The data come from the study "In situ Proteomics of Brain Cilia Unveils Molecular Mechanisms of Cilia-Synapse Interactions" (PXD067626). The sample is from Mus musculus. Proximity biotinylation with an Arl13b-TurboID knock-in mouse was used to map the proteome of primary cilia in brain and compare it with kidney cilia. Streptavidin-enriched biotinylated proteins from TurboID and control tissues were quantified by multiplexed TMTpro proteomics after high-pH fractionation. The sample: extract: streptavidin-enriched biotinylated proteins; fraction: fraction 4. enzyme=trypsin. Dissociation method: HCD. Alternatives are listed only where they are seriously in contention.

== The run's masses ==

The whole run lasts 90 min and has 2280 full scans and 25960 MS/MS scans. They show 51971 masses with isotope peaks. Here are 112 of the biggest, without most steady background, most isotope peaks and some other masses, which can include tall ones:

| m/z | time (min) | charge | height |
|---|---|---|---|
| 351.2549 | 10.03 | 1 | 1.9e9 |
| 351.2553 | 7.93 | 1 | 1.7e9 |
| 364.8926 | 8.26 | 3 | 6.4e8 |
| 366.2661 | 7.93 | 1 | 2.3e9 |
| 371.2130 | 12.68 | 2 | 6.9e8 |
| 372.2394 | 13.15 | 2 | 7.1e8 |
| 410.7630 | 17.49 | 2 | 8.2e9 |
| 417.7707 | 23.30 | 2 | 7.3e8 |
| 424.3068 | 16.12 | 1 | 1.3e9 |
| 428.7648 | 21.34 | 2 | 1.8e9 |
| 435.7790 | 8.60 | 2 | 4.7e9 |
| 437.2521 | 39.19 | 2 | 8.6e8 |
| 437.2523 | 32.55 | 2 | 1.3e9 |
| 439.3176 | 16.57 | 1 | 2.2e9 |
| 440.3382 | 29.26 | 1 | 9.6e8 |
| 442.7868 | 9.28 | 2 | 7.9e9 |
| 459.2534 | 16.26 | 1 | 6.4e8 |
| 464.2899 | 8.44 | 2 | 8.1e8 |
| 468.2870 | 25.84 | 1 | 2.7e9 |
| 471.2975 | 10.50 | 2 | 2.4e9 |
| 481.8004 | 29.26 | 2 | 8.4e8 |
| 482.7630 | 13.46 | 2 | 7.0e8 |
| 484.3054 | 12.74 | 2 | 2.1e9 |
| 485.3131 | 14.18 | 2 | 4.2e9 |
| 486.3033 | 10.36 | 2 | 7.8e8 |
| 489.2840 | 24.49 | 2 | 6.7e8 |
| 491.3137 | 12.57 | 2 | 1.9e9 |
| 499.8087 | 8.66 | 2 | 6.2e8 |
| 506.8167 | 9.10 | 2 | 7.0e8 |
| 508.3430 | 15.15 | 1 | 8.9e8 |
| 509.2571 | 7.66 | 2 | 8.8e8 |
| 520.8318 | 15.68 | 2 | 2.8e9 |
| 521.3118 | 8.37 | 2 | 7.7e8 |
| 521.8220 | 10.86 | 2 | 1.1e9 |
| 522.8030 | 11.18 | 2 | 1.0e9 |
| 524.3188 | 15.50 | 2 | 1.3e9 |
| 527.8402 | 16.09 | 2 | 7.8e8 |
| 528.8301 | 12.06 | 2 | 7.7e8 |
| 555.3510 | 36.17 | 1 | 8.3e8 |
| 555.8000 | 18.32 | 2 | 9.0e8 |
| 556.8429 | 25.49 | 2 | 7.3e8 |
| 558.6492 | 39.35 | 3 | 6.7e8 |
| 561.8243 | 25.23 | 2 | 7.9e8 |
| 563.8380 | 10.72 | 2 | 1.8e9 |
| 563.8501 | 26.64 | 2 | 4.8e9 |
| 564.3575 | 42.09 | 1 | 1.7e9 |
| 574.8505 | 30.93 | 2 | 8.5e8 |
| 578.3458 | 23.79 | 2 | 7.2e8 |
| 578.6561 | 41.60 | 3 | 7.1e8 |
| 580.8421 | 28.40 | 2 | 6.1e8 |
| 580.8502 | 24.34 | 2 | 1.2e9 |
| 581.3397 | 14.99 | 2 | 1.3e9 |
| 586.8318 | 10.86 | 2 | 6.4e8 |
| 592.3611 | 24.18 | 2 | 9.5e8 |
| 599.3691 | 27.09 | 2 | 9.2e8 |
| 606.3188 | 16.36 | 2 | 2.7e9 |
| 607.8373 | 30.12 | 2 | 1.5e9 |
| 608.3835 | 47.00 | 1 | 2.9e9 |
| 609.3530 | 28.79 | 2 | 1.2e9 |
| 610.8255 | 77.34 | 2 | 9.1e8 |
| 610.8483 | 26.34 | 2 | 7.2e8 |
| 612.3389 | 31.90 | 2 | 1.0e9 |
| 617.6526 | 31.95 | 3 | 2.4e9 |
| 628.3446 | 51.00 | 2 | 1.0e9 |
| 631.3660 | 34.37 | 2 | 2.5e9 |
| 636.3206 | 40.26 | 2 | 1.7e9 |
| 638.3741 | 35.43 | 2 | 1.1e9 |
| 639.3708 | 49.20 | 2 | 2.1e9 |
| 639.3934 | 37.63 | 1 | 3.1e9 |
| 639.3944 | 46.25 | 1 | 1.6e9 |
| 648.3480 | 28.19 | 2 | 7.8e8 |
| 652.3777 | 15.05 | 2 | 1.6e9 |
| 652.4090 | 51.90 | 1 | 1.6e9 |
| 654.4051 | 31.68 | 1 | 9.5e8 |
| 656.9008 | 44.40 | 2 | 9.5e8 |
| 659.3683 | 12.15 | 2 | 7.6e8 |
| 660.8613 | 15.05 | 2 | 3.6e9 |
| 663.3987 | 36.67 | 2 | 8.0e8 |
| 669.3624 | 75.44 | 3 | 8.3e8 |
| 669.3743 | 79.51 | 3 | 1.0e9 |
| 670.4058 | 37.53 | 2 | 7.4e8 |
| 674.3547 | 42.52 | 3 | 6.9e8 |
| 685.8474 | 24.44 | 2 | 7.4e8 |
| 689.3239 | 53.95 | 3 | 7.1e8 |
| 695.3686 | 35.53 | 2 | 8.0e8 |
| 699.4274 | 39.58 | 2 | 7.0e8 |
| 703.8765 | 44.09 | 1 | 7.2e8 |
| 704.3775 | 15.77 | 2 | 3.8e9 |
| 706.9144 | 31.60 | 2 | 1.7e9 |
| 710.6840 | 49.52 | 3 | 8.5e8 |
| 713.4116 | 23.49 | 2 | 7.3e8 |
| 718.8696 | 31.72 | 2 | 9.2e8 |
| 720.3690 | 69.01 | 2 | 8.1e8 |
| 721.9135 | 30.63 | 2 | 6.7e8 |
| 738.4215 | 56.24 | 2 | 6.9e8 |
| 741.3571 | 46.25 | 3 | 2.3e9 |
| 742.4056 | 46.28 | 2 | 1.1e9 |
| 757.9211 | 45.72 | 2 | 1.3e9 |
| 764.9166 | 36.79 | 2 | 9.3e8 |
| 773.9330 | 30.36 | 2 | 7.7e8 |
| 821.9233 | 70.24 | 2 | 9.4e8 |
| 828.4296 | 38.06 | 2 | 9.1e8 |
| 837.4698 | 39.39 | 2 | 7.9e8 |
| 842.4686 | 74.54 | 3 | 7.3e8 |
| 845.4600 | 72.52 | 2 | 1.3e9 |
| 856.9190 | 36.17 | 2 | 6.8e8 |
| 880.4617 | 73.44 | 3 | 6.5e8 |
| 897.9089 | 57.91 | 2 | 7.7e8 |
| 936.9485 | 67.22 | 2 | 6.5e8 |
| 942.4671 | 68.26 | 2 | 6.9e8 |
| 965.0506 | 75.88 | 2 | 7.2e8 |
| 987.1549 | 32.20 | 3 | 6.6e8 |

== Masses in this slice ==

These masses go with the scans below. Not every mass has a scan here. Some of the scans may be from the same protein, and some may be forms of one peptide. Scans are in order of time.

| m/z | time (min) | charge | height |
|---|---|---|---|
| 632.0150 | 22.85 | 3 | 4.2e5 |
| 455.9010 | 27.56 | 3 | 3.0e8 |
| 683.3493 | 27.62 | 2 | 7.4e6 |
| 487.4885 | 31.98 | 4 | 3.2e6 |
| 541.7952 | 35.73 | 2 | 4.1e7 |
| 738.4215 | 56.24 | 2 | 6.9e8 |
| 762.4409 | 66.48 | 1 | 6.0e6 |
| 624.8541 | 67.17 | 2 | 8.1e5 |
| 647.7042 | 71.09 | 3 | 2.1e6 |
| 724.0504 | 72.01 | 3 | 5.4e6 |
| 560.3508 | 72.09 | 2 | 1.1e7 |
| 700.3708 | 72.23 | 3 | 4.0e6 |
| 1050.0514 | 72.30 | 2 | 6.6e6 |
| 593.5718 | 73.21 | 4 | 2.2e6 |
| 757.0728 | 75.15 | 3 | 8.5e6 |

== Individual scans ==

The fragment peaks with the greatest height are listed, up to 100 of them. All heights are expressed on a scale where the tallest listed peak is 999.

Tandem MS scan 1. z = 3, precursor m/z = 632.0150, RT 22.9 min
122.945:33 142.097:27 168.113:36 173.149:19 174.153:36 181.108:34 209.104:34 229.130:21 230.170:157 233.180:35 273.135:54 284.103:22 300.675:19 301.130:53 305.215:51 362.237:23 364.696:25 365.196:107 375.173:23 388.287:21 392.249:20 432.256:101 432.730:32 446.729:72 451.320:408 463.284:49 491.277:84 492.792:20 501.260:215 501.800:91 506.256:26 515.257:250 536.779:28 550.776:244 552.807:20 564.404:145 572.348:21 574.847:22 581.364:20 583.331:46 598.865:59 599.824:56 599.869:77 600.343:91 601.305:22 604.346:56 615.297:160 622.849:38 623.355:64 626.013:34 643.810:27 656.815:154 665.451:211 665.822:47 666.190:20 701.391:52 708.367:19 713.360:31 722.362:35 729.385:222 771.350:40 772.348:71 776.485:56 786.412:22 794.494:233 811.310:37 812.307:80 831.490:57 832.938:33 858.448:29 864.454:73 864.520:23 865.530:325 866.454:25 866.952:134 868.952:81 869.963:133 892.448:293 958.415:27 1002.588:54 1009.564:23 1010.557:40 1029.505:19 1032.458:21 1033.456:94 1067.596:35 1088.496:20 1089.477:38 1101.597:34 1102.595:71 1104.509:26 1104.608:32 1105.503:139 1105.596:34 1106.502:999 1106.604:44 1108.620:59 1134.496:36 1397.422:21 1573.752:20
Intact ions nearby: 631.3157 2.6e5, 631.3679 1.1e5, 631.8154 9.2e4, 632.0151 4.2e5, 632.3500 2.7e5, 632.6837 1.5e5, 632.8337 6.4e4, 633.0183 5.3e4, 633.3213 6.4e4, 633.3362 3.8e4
Interpretation: (tmtpro)-GTHEYHAETIK(tmtpro)
P(correct): 0.99
Assigned peaks:
451.320 y1
865.530 y5
892.448 b5
515.257 b6++
550.776 b7++
794.494 y4
729.385 b4
665.451 y3
615.297 b8++
656.815 b9-H2O++
564.404 y2
365.196 b4++
501.800 y6++
600.343 b3
864.454 a5
446.729 b5++
776.485 y4-H2O
1002.588 y6
273.135 int YH-CO
301.130 int YH
701.391 a4
305.215 tag ion
463.284 b2
665.822 b9++
583.331 y7++
722.362 b10++
626.013 precursor-H2O+++
181.108 int HA-CO
209.104 int HA
713.360 b10-H2O++
506.256 b6-H2O++
362.237 b1
572.348 a3
492.792 y6-H2O++
300.675 b3++
1029.505 b6

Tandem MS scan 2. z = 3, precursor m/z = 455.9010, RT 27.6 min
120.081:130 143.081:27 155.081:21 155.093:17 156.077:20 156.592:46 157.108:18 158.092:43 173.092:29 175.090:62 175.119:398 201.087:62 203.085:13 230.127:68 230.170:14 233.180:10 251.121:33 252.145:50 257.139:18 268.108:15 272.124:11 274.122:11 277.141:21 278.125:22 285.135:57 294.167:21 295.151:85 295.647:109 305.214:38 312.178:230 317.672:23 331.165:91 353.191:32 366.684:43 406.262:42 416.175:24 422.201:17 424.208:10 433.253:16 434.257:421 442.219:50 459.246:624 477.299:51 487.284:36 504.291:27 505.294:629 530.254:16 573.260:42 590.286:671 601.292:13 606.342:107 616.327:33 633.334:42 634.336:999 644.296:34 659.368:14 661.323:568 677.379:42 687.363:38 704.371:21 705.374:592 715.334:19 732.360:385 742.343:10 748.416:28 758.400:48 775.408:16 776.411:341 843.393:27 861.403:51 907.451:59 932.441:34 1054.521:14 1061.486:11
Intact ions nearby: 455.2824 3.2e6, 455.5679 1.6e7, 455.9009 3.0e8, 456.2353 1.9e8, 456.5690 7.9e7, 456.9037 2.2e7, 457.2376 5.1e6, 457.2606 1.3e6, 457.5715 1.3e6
Interpretation: (tmtpro)-EAEAAMFHR
P(correct): 0.99
Assigned peaks:
634.336 b3
590.286 y4
505.294 b2
459.246 y3
705.374 b4
661.323 y5
434.257 b1
175.119 y1
732.360 y6
776.411 b5
312.178 y2
120.081 immonium F
295.647 y4++
606.342 a3
331.165 y5++
295.151 y2-NH3
230.127 y3++
175.090 int AM-CO
201.087 int AE
907.451 b6
285.135 int FH
477.299 a2
861.403 y7
442.219 y3-NH3
758.400 b5-H2O
156.592 y2++
158.092 y1-NH3
366.684 y6++
573.260 y4-NH3
677.379 a4
406.262 a1
305.214 tag ion
687.363 b4-H2O
487.284 b2-H2O
644.296 y5-NH3
932.441 y8
616.327 b3-H2O
173.092 int AE-CO
748.416 a5
843.393 y7-H2O
143.081 int AA
416.175 int MFH
294.167 y2-H2O
715.334 y6-NH3
257.139 int FH-CO
157.108 y1-H2O
422.201 y7-H2O++
1054.521 b7
203.085 int AM
274.122 int AAM
272.124 int AEA

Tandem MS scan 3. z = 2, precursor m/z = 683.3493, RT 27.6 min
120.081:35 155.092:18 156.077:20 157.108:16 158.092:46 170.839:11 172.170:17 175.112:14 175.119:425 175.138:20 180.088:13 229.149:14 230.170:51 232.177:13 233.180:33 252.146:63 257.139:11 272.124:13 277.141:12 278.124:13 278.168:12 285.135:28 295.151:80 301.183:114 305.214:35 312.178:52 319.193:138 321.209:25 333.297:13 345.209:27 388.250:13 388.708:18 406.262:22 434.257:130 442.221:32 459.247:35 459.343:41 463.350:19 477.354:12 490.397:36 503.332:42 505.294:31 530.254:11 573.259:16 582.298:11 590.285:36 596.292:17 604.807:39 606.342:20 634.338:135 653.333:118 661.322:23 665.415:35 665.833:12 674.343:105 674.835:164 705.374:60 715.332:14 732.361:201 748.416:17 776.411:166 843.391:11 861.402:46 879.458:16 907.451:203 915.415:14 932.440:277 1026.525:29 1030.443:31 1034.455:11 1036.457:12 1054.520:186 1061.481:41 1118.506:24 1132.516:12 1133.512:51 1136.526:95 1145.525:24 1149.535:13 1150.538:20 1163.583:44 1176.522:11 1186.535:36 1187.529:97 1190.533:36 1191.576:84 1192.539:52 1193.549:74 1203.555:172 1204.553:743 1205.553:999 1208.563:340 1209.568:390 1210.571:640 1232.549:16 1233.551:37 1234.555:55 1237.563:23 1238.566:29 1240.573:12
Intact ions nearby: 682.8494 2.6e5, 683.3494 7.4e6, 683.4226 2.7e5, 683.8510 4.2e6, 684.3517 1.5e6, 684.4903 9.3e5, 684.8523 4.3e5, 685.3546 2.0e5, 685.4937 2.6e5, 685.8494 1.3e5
Same neutral mass as scan 2, at another charge and at about the same time. The peaks in common include that scan's y1, y2, y3, y4, y5, y6, y7 and y8.
Interpretation: (tmtpro)-EAEAAMFHR
P(correct): 0.99
Assigned peaks:
175.119 y1
932.440 y8
907.451 b6
732.361 y6
1054.520 b7
776.411 b5
674.835 precursor-NH3++
634.338 b3
434.257 b1
674.343 precursor-H2O++
1191.576 b8
295.151 y2-NH3
705.374 b4
312.178 y2
158.092 y1-NH3
861.402 y7
1163.583 a8
590.285 y4
120.081 immonium F
305.214 tag ion
459.247 y3
442.221 y3-NH3
505.294 b2
1026.525 a7
661.322 y5
406.262 a1
606.342 a3
596.292 b8++
748.416 a5
157.108 y1-H2O
879.458 a6
573.259 y4-NH3
915.415 y8-NH3
715.332 y6-NH3
272.124 int AEA
843.391 y7-H2O

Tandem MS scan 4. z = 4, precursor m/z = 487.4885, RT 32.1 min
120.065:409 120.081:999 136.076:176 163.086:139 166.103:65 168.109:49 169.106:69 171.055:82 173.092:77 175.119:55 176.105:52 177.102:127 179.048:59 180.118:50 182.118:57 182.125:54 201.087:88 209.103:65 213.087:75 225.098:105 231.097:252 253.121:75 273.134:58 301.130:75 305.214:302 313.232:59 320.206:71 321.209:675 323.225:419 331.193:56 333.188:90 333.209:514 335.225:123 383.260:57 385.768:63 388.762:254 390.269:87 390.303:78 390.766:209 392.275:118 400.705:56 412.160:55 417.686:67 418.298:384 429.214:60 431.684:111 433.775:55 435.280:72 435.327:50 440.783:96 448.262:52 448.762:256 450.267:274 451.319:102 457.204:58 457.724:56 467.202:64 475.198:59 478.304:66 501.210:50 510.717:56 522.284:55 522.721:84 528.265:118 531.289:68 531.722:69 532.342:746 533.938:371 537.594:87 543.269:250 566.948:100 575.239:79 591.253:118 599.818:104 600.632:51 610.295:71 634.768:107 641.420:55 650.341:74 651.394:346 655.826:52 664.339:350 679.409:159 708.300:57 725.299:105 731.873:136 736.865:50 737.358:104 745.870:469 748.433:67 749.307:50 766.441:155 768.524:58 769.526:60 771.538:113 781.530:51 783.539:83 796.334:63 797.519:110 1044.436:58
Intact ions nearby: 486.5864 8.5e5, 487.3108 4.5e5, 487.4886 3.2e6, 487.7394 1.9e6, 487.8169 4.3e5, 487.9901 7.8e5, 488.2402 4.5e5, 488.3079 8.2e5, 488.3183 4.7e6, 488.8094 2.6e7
Interpretation: (tmtpro)-LNFSHGTHEYHAET
P(correct): 0.99
Assigned peaks:
120.081 immonium F
532.342 b2
745.870 b10++
120.065 y1
418.298 b1
664.339 b9++
305.214 tag ion
231.097 y2-H2O
543.269 b11+++
136.076 immonium Y
679.409 b3
766.441 b4
591.253 y10++
634.768 y11++
225.098 int SH
599.818 b8++
737.358 b10-NH3++
566.948 b12+++
201.087 int AE
522.721 y9++
390.303 a1
173.092 int AE-CO
301.130 int YH
531.289 b7++
748.433 b4-H2O
209.103 int HA
1044.436 y9
457.204 y4
273.134 int YH-CO
708.300 y12++
522.284 b7-H2O++
655.826 b9-NH3++
749.307 y6
501.210 int EYHA
736.865 b10-H2O++

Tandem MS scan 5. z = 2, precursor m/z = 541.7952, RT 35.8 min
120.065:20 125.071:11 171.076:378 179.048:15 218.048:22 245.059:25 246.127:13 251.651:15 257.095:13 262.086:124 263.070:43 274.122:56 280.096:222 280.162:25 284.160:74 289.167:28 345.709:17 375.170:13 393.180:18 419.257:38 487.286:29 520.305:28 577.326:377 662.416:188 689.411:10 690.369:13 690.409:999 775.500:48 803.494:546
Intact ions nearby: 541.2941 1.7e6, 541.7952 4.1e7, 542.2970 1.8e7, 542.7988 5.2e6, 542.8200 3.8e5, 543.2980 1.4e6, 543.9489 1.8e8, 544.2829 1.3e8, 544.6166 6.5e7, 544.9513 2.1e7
Interpretation: (tmtpro)-NTGIIC(cam)T
P(correct): 0.99
Assigned peaks:
690.409 b4
803.494 b5
577.326 b3
280.096 y2
662.416 a4
262.086 y2-H2O
274.122 int IC(cam)
775.500 a5
419.257 b1
520.305 b2
120.065 y1
393.180 y3
375.170 y3-H2O
246.127 int IC(cam)-CO

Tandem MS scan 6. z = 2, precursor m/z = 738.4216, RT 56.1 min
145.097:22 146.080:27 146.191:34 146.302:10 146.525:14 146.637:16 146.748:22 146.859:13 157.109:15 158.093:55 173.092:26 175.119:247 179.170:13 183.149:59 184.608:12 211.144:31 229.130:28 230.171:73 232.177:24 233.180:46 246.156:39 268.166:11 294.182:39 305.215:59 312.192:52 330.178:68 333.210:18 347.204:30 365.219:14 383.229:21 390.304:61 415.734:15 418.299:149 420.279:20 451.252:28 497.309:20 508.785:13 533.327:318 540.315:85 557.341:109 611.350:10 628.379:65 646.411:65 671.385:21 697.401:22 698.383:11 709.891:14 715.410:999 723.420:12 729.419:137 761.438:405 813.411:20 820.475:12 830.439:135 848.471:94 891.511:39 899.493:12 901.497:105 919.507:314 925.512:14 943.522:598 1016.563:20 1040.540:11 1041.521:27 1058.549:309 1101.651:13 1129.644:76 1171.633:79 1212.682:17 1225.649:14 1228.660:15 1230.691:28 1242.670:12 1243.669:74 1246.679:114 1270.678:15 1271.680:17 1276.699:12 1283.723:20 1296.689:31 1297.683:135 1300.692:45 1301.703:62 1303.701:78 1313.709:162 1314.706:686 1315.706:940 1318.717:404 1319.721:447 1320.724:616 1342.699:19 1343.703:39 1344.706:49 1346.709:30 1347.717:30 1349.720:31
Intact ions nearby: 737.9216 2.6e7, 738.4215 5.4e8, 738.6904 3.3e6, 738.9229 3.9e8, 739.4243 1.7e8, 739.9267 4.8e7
Interpretation: (tmtpro)-LDIDSAPITAR
P(correct): 0.99
Assigned peaks:
715.410 y7
943.522 y9
761.438 b4
533.327 b2
919.507 b6
1058.549 y10
175.119 y1
418.299 b1
729.419 precursor-H2O++
830.439 y8
557.341 y5
901.497 b6-H2O
848.471 b5
540.315 y5-NH3
1129.644 b8
330.178 y3-NH3
628.379 y6
646.411 b3
390.304 a1
305.215 tag ion
183.149 int PI-CO
158.093 y1-NH3
312.192 int PIT
294.182 int PIT-H2O
891.511 a6
246.156 y2
211.144 int PI
347.204 y3
229.130 y2-NH3
1230.691 b9
1041.521 y10-NH3
173.092 int TA
697.401 y7-H2O
145.097 int TA-CO
383.229 int APIT
1016.563 b7
813.411 y8-NH3
1283.723 b10-H2O
1212.682 b9-H2O
157.109 y1-H2O
925.512 y9-H2O
1101.651 a8
820.475 a5
1040.540 y10-H2O
698.383 y7-NH3
611.350 y6-NH3

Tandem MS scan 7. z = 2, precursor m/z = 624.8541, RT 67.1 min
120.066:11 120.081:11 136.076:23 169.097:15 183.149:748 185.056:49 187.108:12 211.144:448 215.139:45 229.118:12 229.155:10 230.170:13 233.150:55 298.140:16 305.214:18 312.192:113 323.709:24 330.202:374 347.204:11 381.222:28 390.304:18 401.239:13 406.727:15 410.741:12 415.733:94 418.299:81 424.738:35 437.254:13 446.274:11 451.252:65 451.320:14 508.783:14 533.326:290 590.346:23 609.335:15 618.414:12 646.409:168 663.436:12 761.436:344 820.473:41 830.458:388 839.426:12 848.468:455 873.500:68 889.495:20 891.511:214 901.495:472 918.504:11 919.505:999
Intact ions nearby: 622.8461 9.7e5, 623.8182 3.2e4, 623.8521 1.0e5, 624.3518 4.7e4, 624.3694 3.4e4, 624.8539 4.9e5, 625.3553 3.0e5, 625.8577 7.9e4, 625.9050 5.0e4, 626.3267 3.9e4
Compared with scan 6, the neutral mass is about 227.13 Da lighter. The peaks in common include scan 6's b1, b2, b3, b4, b5 and b6. Shifted by that mass: scan 6's y3 to 120.066 (y1 here), y5 to 330.202 (y3 here), y6 to 401.239 (y4 here).
Interpretation: (tmtpro)-LDIDSAPIT
P(correct): 0.99
Assigned peaks:
919.505 b6
183.149 int PI-CO
901.495 b6-H2O
848.468 b5
211.144 int PI
830.458 b5-H2O
330.202 y3
761.436 b4
533.326 b2
891.511 a6
646.409 b3
312.192 y3-H2O
418.299 b1
233.150 y2
215.139 y2-H2O
820.473 a5
390.304 a1
305.214 tag ion
169.097 int AP
401.239 y4
229.118 int DI
618.414 a3
120.066 y1

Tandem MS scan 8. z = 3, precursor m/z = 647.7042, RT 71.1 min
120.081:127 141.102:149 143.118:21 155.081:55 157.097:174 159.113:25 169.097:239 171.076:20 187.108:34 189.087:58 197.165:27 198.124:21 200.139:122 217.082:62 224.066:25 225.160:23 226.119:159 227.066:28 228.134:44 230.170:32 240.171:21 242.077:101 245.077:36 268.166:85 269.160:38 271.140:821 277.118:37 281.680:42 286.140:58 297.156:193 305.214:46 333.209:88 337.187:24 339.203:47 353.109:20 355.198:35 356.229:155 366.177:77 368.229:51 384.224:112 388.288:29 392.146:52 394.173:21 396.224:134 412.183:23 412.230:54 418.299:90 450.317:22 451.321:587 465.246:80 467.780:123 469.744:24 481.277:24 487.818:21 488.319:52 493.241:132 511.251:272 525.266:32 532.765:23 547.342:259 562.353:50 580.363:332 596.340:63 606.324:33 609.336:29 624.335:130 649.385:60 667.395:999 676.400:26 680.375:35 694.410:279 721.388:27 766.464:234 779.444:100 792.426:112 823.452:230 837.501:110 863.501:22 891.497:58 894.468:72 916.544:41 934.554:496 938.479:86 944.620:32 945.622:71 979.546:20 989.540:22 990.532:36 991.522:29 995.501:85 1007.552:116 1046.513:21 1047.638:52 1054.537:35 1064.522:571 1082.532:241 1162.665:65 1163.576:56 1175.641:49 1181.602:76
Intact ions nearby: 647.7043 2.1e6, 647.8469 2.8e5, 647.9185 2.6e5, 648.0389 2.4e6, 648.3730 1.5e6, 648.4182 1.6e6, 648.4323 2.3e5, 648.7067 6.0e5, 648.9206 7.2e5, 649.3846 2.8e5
Interpretation: GVNLPGAAVDLPAVSEK(tmtpro)
P(correct): 0.99
Assigned peaks:
667.395 y3
271.140 b3
451.321 y1
934.554 y6
580.363 y2
511.251 int PGAAVD
169.097 int PA
766.464 y4
297.156 int PGAA
157.097 b2
226.119 int PGA
356.229 a4
141.102 int PA-CO
396.224 int PGAAV
467.780 y6++
200.139 int NL-CO
1007.552 b11
384.224 b4
837.501 y5
779.444 b9
268.166 int LPG
894.468 b10
1162.665 y8
217.082 int SE
649.385 y3-H2O
286.140 int AVD
189.087 int SE-CO
155.081 int PG
1047.638 y7
562.353 y2-H2O
1175.641 b13
339.203 int LPGA
305.214 tag ion
228.134 int NL
281.680 y2-H2O++
916.544 y6-H2O
990.532 b11-NH3
680.375 b8
355.198 int PAVS
187.108 int VS
609.336 b7
159.113 int VS-CO
481.277 b5
989.540 b11-H2O

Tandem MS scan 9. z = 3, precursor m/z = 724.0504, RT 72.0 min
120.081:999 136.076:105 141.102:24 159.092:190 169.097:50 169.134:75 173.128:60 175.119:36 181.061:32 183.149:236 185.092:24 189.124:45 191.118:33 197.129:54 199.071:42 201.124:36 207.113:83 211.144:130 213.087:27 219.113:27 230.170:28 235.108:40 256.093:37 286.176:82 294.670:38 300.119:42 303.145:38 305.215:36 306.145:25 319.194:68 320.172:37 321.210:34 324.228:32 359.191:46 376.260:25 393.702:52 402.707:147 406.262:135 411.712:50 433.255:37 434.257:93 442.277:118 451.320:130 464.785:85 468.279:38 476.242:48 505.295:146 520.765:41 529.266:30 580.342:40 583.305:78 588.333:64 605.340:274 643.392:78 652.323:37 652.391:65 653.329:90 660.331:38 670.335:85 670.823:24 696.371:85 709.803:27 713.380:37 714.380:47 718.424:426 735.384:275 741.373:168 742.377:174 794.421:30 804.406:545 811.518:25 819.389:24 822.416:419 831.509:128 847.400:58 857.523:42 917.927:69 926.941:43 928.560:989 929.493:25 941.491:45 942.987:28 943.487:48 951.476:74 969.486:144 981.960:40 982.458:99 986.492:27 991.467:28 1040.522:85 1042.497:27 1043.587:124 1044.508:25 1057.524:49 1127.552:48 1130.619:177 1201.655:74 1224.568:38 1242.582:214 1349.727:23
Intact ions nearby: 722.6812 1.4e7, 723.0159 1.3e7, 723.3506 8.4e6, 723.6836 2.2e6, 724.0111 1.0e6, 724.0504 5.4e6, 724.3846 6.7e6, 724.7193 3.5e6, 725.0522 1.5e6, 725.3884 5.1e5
Interpretation: (tmtpro)-EATESFASDPILYRPVA
P(correct): 0.99
Assigned peaks:
120.081 immonium F
928.560 y8
804.406 b5-H2O
718.424 y6
822.416 b5
735.384 b4
605.340 y5
183.149 int PI-CO
1242.582 b9
1130.619 y10
505.295 b2
969.486 b6
406.262 a1
211.144 int PI
831.509 y7
1043.587 y9
442.277 y4
136.076 immonium Y
434.257 b1
1040.522 b7
464.785 y8++
207.113 int SF-CO
286.176 y3
643.392 int PILYR
169.134 int PV-CO
1201.655 y11
951.476 b6-H2O
588.333 b3-H2O
197.129 int PV
1127.552 b8
943.487 b14++ isotope
941.491 a6
189.124 y2
300.119 int SDP
235.108 int SF
1224.568 b9-H2O
320.172 int YR
433.255 int LYR
305.215 tag ion
191.118 int FA-CO
324.228 int PIL
794.421 a5
942.987 b14++
213.087 int DP
219.113 int FA
306.145 int SFA
185.092 int DP-CO

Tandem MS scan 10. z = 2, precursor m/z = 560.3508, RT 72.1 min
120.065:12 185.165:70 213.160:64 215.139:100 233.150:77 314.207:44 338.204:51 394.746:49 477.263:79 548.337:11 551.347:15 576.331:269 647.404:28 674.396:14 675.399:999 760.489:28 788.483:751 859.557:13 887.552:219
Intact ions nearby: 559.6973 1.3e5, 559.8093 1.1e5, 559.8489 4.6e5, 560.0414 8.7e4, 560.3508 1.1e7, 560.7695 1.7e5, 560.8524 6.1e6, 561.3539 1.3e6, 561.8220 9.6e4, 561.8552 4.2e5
Interpretation: (tmtpro)-GDVVIVLT
P(correct): 0.99
Assigned peaks:
675.399 b4
788.483 b5
576.331 b3
887.552 b6
215.139 y2-H2O
477.263 b2
233.150 y2
185.165 int VI-CO
213.160 int VI
314.207 y3-H2O
760.489 a5
647.404 a4
551.347 precursor-H2O++
859.557 a6
120.065 y1
548.337 a3

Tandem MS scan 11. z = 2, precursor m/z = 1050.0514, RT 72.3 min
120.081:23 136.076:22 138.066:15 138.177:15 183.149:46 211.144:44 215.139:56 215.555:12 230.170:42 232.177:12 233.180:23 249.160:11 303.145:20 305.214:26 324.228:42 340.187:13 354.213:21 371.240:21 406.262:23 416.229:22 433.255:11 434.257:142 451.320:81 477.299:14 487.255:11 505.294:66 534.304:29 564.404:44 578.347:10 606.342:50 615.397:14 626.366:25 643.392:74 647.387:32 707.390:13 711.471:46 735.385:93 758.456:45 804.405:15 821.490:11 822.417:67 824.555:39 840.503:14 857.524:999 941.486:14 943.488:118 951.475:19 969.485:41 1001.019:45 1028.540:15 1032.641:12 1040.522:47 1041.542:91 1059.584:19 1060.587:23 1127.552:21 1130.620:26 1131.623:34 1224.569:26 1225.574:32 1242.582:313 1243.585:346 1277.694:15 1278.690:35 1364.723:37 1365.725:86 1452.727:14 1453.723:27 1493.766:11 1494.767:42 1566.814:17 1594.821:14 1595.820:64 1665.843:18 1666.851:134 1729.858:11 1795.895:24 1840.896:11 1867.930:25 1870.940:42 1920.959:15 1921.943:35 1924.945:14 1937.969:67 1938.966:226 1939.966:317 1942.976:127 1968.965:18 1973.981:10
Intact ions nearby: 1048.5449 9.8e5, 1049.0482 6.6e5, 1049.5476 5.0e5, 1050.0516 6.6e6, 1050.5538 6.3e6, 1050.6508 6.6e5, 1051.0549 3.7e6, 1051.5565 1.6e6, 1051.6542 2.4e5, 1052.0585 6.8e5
Compared with scan 9, this peptide measures about 71.04 Da lighter. Recurring here: that scan's b1, b2, b4, b5, b6, b7, b8 and b9. Moved by the same mass: that scan's y3 to 215.139 (y2 here), y4 to 371.240 (y3 here), y5 to 534.304 (y4 here), y6 to 647.387 (y5 here), y8 to 857.524 (y7 here).
Interpretation: (tmtpro)-EATESFASDPILYRPV
P(correct): 0.99
Assigned peaks:
857.524 y7
1243.585 b9 isotope
1242.582 b9
434.257 b1
735.385 b4
1041.542 precursor-NH3++
643.392 int PILYR
822.417 b5
505.294 b2
215.139 y2
606.342 b3
1040.522 b7
183.149 int PI-CO
211.144 int PI
324.228 int PIL
969.485 b6
1364.723 y12
1131.623 y10 isotope
1225.574 b9-H2O isotope
647.387 y5
534.304 y4
1224.569 b9-H2O
305.214 tag ion
1130.620 y10
1867.930 b14-NH3
120.081 immonium F
406.262 a1
1060.587 y9 isotope
136.076 immonium Y
1127.552 b8
371.240 y3
354.213 y3-NH3
951.475 b6-H2O
1059.584 y9
1665.843 y15
804.405 b5-H2O
1277.694 y11
1594.821 y14
477.299 a2
840.503 y7-NH3
941.486 a6
1452.727 b11
707.390 a4
1493.766 y13
433.255 int LYR
578.347 a3

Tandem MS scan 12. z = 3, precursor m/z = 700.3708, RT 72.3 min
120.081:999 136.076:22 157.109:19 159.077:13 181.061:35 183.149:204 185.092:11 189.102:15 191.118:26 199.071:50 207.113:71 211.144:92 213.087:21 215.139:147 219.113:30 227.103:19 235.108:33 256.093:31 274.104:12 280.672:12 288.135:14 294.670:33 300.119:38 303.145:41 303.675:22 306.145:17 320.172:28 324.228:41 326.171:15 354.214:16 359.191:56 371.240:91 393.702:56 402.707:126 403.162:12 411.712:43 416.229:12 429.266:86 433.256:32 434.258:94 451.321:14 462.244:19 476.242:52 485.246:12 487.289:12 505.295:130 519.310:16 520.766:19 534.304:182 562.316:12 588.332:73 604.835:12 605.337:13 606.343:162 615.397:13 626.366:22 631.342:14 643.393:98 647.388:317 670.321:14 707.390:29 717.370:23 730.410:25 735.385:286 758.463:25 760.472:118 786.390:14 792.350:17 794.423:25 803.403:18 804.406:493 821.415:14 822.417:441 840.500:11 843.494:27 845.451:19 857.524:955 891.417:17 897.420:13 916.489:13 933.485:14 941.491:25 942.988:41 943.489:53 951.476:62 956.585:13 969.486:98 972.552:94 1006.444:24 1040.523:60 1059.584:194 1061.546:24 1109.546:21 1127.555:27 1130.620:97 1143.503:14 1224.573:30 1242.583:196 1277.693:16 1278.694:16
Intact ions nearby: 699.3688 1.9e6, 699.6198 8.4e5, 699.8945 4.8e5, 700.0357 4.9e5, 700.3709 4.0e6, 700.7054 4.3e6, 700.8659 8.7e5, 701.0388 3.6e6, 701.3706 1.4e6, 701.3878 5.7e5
Same neutral mass as scan 11, in a different charge state and at about the same time. Shared peaks include that scan's y2, y3, y4, y5, y7, y9, y10 and y11.
Interpretation: (tmtpro)-EATESFASDPILYRPV
P(correct): 0.99
Assigned peaks:
120.081 immonium F
857.524 y7
804.406 b5-H2O
822.417 b5
647.388 y5
735.385 b4
183.149 int PI-CO
1242.583 b9
1059.584 y9
534.304 y4
606.343 b3
215.139 y2
505.295 b2
760.472 y6
643.393 int PILYR
969.486 b6
1130.620 y10
972.552 y8
434.258 b1
211.144 int PI
371.240 y3
429.266 y7++
588.332 b3-H2O
207.113 int SF-CO
951.476 b6-H2O
1040.523 b7
943.489 b14++ isotope
942.988 b14++
324.228 int PIL
300.119 int SDP
235.108 int SF
433.256 int LYR
256.093 int ASD-H2O
219.113 int FA
1224.573 b9-H2O
707.390 a4
320.172 int YR
1127.555 b8
191.118 int FA-CO
794.423 a5
941.491 a6
717.370 b4-H2O
136.076 immonium Y
1109.546 b8-H2O
213.087 int DP
306.145 int SFA
354.214 y3-NH3
1278.694 y11 isotope
1277.693 y11
326.171 int DPI
288.135 int SFA-H2O
159.077 int AS
274.104 int ASD
487.289 b2-H2O
840.500 y7-NH3
185.092 int DP-CO

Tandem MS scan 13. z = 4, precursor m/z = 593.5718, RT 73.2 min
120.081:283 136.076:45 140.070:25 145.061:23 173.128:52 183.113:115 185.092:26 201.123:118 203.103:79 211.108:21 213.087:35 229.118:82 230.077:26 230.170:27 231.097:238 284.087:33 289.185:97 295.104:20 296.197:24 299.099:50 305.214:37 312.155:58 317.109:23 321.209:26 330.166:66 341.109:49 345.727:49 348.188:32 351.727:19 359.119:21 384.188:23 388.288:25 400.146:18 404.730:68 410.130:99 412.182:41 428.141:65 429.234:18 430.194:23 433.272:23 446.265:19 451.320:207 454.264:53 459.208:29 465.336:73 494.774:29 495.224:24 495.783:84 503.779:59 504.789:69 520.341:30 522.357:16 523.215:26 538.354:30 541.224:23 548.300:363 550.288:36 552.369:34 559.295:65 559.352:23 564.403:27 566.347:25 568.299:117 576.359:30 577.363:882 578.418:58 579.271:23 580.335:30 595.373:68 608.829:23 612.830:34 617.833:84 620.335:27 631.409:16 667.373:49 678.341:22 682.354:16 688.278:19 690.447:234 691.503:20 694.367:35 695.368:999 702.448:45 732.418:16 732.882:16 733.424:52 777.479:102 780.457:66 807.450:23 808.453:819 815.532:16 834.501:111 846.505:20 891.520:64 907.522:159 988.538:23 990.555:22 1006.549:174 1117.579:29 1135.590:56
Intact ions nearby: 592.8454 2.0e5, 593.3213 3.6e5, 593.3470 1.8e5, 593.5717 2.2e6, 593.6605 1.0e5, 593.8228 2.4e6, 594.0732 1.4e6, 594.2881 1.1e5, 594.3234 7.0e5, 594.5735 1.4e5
Interpretation: (tmtpro)-GADFLVTEVEN(-nh3)GGSLGSK(tmtpro)
P(correct): 0.75
Competing matches: anything else (0.25)
Assigned peaks:
695.368 b4
577.363 y3-H2O
808.453 b5
548.300 b3
120.081 immonium F
231.097 int TE
690.447 y4-H2O
451.320 y1
1006.549 y8
907.522 b6
201.123 int VT
568.299 y9++
183.113 int VT-H2O
834.501 y6-H2O
777.479 y5-H2O
289.185 y3-H2O++
617.833 y10++
229.118 int EV
203.103 int TE-CO
595.373 y3
780.457 a5
330.166 int VTE
559.295 y9-H2O++
891.520 y7-H2O
503.779 y8++
312.155 int VTE-H2O
1135.590 y9
173.128 int VT-CO
299.099 int N(-nh3)GGS
345.727 y4-H2O++
667.373 a4
341.109 int EN(-nh3)GG
305.214 tag ion
213.087 int TE-H2O
284.087 int EN(-nh3)G
520.341 y2-H2O
538.354 y2
494.774 y8-H2O++
1117.579 y9-H2O
459.208 int TEVE
988.538 y8-H2O
145.061 int GS
608.829 y10-H2O++
433.272 b2
990.555 b7-H2O
211.108 int EV-H2O
446.265 y7-H2O++
429.234 int VTEV
682.354 y11++
732.882 y12++

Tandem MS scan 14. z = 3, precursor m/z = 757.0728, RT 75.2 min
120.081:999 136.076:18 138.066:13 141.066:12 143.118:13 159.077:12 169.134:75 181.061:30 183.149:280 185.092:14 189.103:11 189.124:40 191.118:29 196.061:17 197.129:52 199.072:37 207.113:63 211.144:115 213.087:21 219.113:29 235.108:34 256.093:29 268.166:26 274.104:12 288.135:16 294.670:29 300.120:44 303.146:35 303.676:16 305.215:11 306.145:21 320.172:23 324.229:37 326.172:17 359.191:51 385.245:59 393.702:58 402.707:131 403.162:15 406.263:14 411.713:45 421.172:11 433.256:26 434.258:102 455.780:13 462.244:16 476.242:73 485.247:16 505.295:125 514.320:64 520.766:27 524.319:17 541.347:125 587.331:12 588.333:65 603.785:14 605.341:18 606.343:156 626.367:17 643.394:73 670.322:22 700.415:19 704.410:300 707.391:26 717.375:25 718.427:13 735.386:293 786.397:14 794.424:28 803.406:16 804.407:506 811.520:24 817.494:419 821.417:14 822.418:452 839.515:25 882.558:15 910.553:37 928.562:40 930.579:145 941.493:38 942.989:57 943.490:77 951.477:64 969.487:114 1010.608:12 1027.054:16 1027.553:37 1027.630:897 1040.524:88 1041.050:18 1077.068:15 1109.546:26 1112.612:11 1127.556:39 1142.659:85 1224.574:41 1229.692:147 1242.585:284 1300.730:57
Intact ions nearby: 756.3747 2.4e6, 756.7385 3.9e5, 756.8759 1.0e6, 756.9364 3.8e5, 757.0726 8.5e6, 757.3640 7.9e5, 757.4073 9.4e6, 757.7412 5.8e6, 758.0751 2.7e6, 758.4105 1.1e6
Against scan 9, the neutral mass is about 99.07 Da heavier. Shared peaks include that scan's b2, b4, b5, b6, b7, b8, b9 and b14++. Shifted by that mass: that scan's y3 to 385.245 (y4 here), y4 to 541.347 (y5 here), y5 to 704.410 (y6 here), y6 to 817.494 (y7 here), y7 to 930.579 (y8 here).
Interpretation: (tmtpro)-EATESFASDPILYRPVAV
P(correct): 0.99
Assigned peaks:
120.081 immonium F
1027.630 y9
804.407 b5-H2O
822.418 b5
817.494 y7
704.410 y6
735.386 b4
1242.585 b9
183.149 int PI-CO
606.343 b3
1229.692 y11
930.579 y8
505.295 b2
541.347 y5
211.144 int PI
969.487 b6
434.258 b1
1040.524 b7
1142.659 y10
943.490 b14++ isotope
169.134 int PV-CO
643.394 int PILYR
588.333 b3-H2O
951.477 b6-H2O
514.320 y9++
207.113 int SF-CO
385.245 y4
1300.730 y12
942.989 b14++
197.129 int PV
300.120 int SDP
1224.574 b9-H2O
189.124 y2
1127.556 b8
941.493 a6
324.229 int PIL
235.108 int SF
219.113 int FA
256.093 int ASD-H2O
191.118 int FA-CO
794.424 a5
707.391 a4
433.256 int LYR
268.166 int PVA
1109.546 b8-H2O
717.375 b4-H2O
320.172 int YR
213.087 int DP
306.145 int SFA
136.076 immonium Y
1041.050 b16++
524.319 y5-NH3
326.172 int DPI
288.135 int SFA-H2O
185.092 int DP-CO
406.263 a1
274.104 int ASD
141.066 int AS-H2O
159.077 int AS
1010.608 y9-NH3
421.172 int FASD
305.215 tag ion

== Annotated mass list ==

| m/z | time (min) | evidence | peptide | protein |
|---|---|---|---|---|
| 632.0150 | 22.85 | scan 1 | (tmtpro)-GTHEYHAETIK(tmtpro) | Pkm |
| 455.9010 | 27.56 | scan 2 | (tmtpro)-EAEAAMFHR | a variant or close relative of Pkm |
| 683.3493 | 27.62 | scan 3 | (tmtpro)-EAEAAMFHR | a variant or close relative of Pkm |
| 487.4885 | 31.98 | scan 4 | (tmtpro)-LNFSHGTHEYHAET | Pkm |
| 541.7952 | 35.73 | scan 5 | (tmtpro)-NTGIIC(cam)T | Pkm |
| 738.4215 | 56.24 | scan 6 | (tmtpro)-LDIDSAPITAR | Pkm |
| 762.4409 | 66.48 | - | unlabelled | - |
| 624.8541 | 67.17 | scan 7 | (tmtpro)-LDIDSAPIT | Pkm |
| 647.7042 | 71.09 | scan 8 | GVNLPGAAVDLPAVSEK(tmtpro) | Pkm |
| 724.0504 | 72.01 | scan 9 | (tmtpro)-EATESFASDPILYRPVA | Pkm |
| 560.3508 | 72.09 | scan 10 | (tmtpro)-GDVVIVLT | Pkm |
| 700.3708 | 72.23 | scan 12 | (tmtpro)-EATESFASDPILYRPV | Pkm |
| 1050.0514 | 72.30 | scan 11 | (tmtpro)-EATESFASDPILYRPV | Pkm |
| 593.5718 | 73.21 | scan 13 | (tmtpro)-GADFLVTEVEN(-nh3)GGSLGSK(tmtpro) (uncertain) | Pkm, if the peptide is right |
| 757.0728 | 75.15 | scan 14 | (tmtpro)-EATESFASDPILYRPVAV | Pkm |

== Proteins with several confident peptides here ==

- Scans 1, 2, 3, 4, 5, 6, 7, 8, 9, 10, 11, 12 and 14: 11 peptides of Pyruvate kinase PKM (Pkm, P52480) or of its close relatives. Scan 13 may belong here too.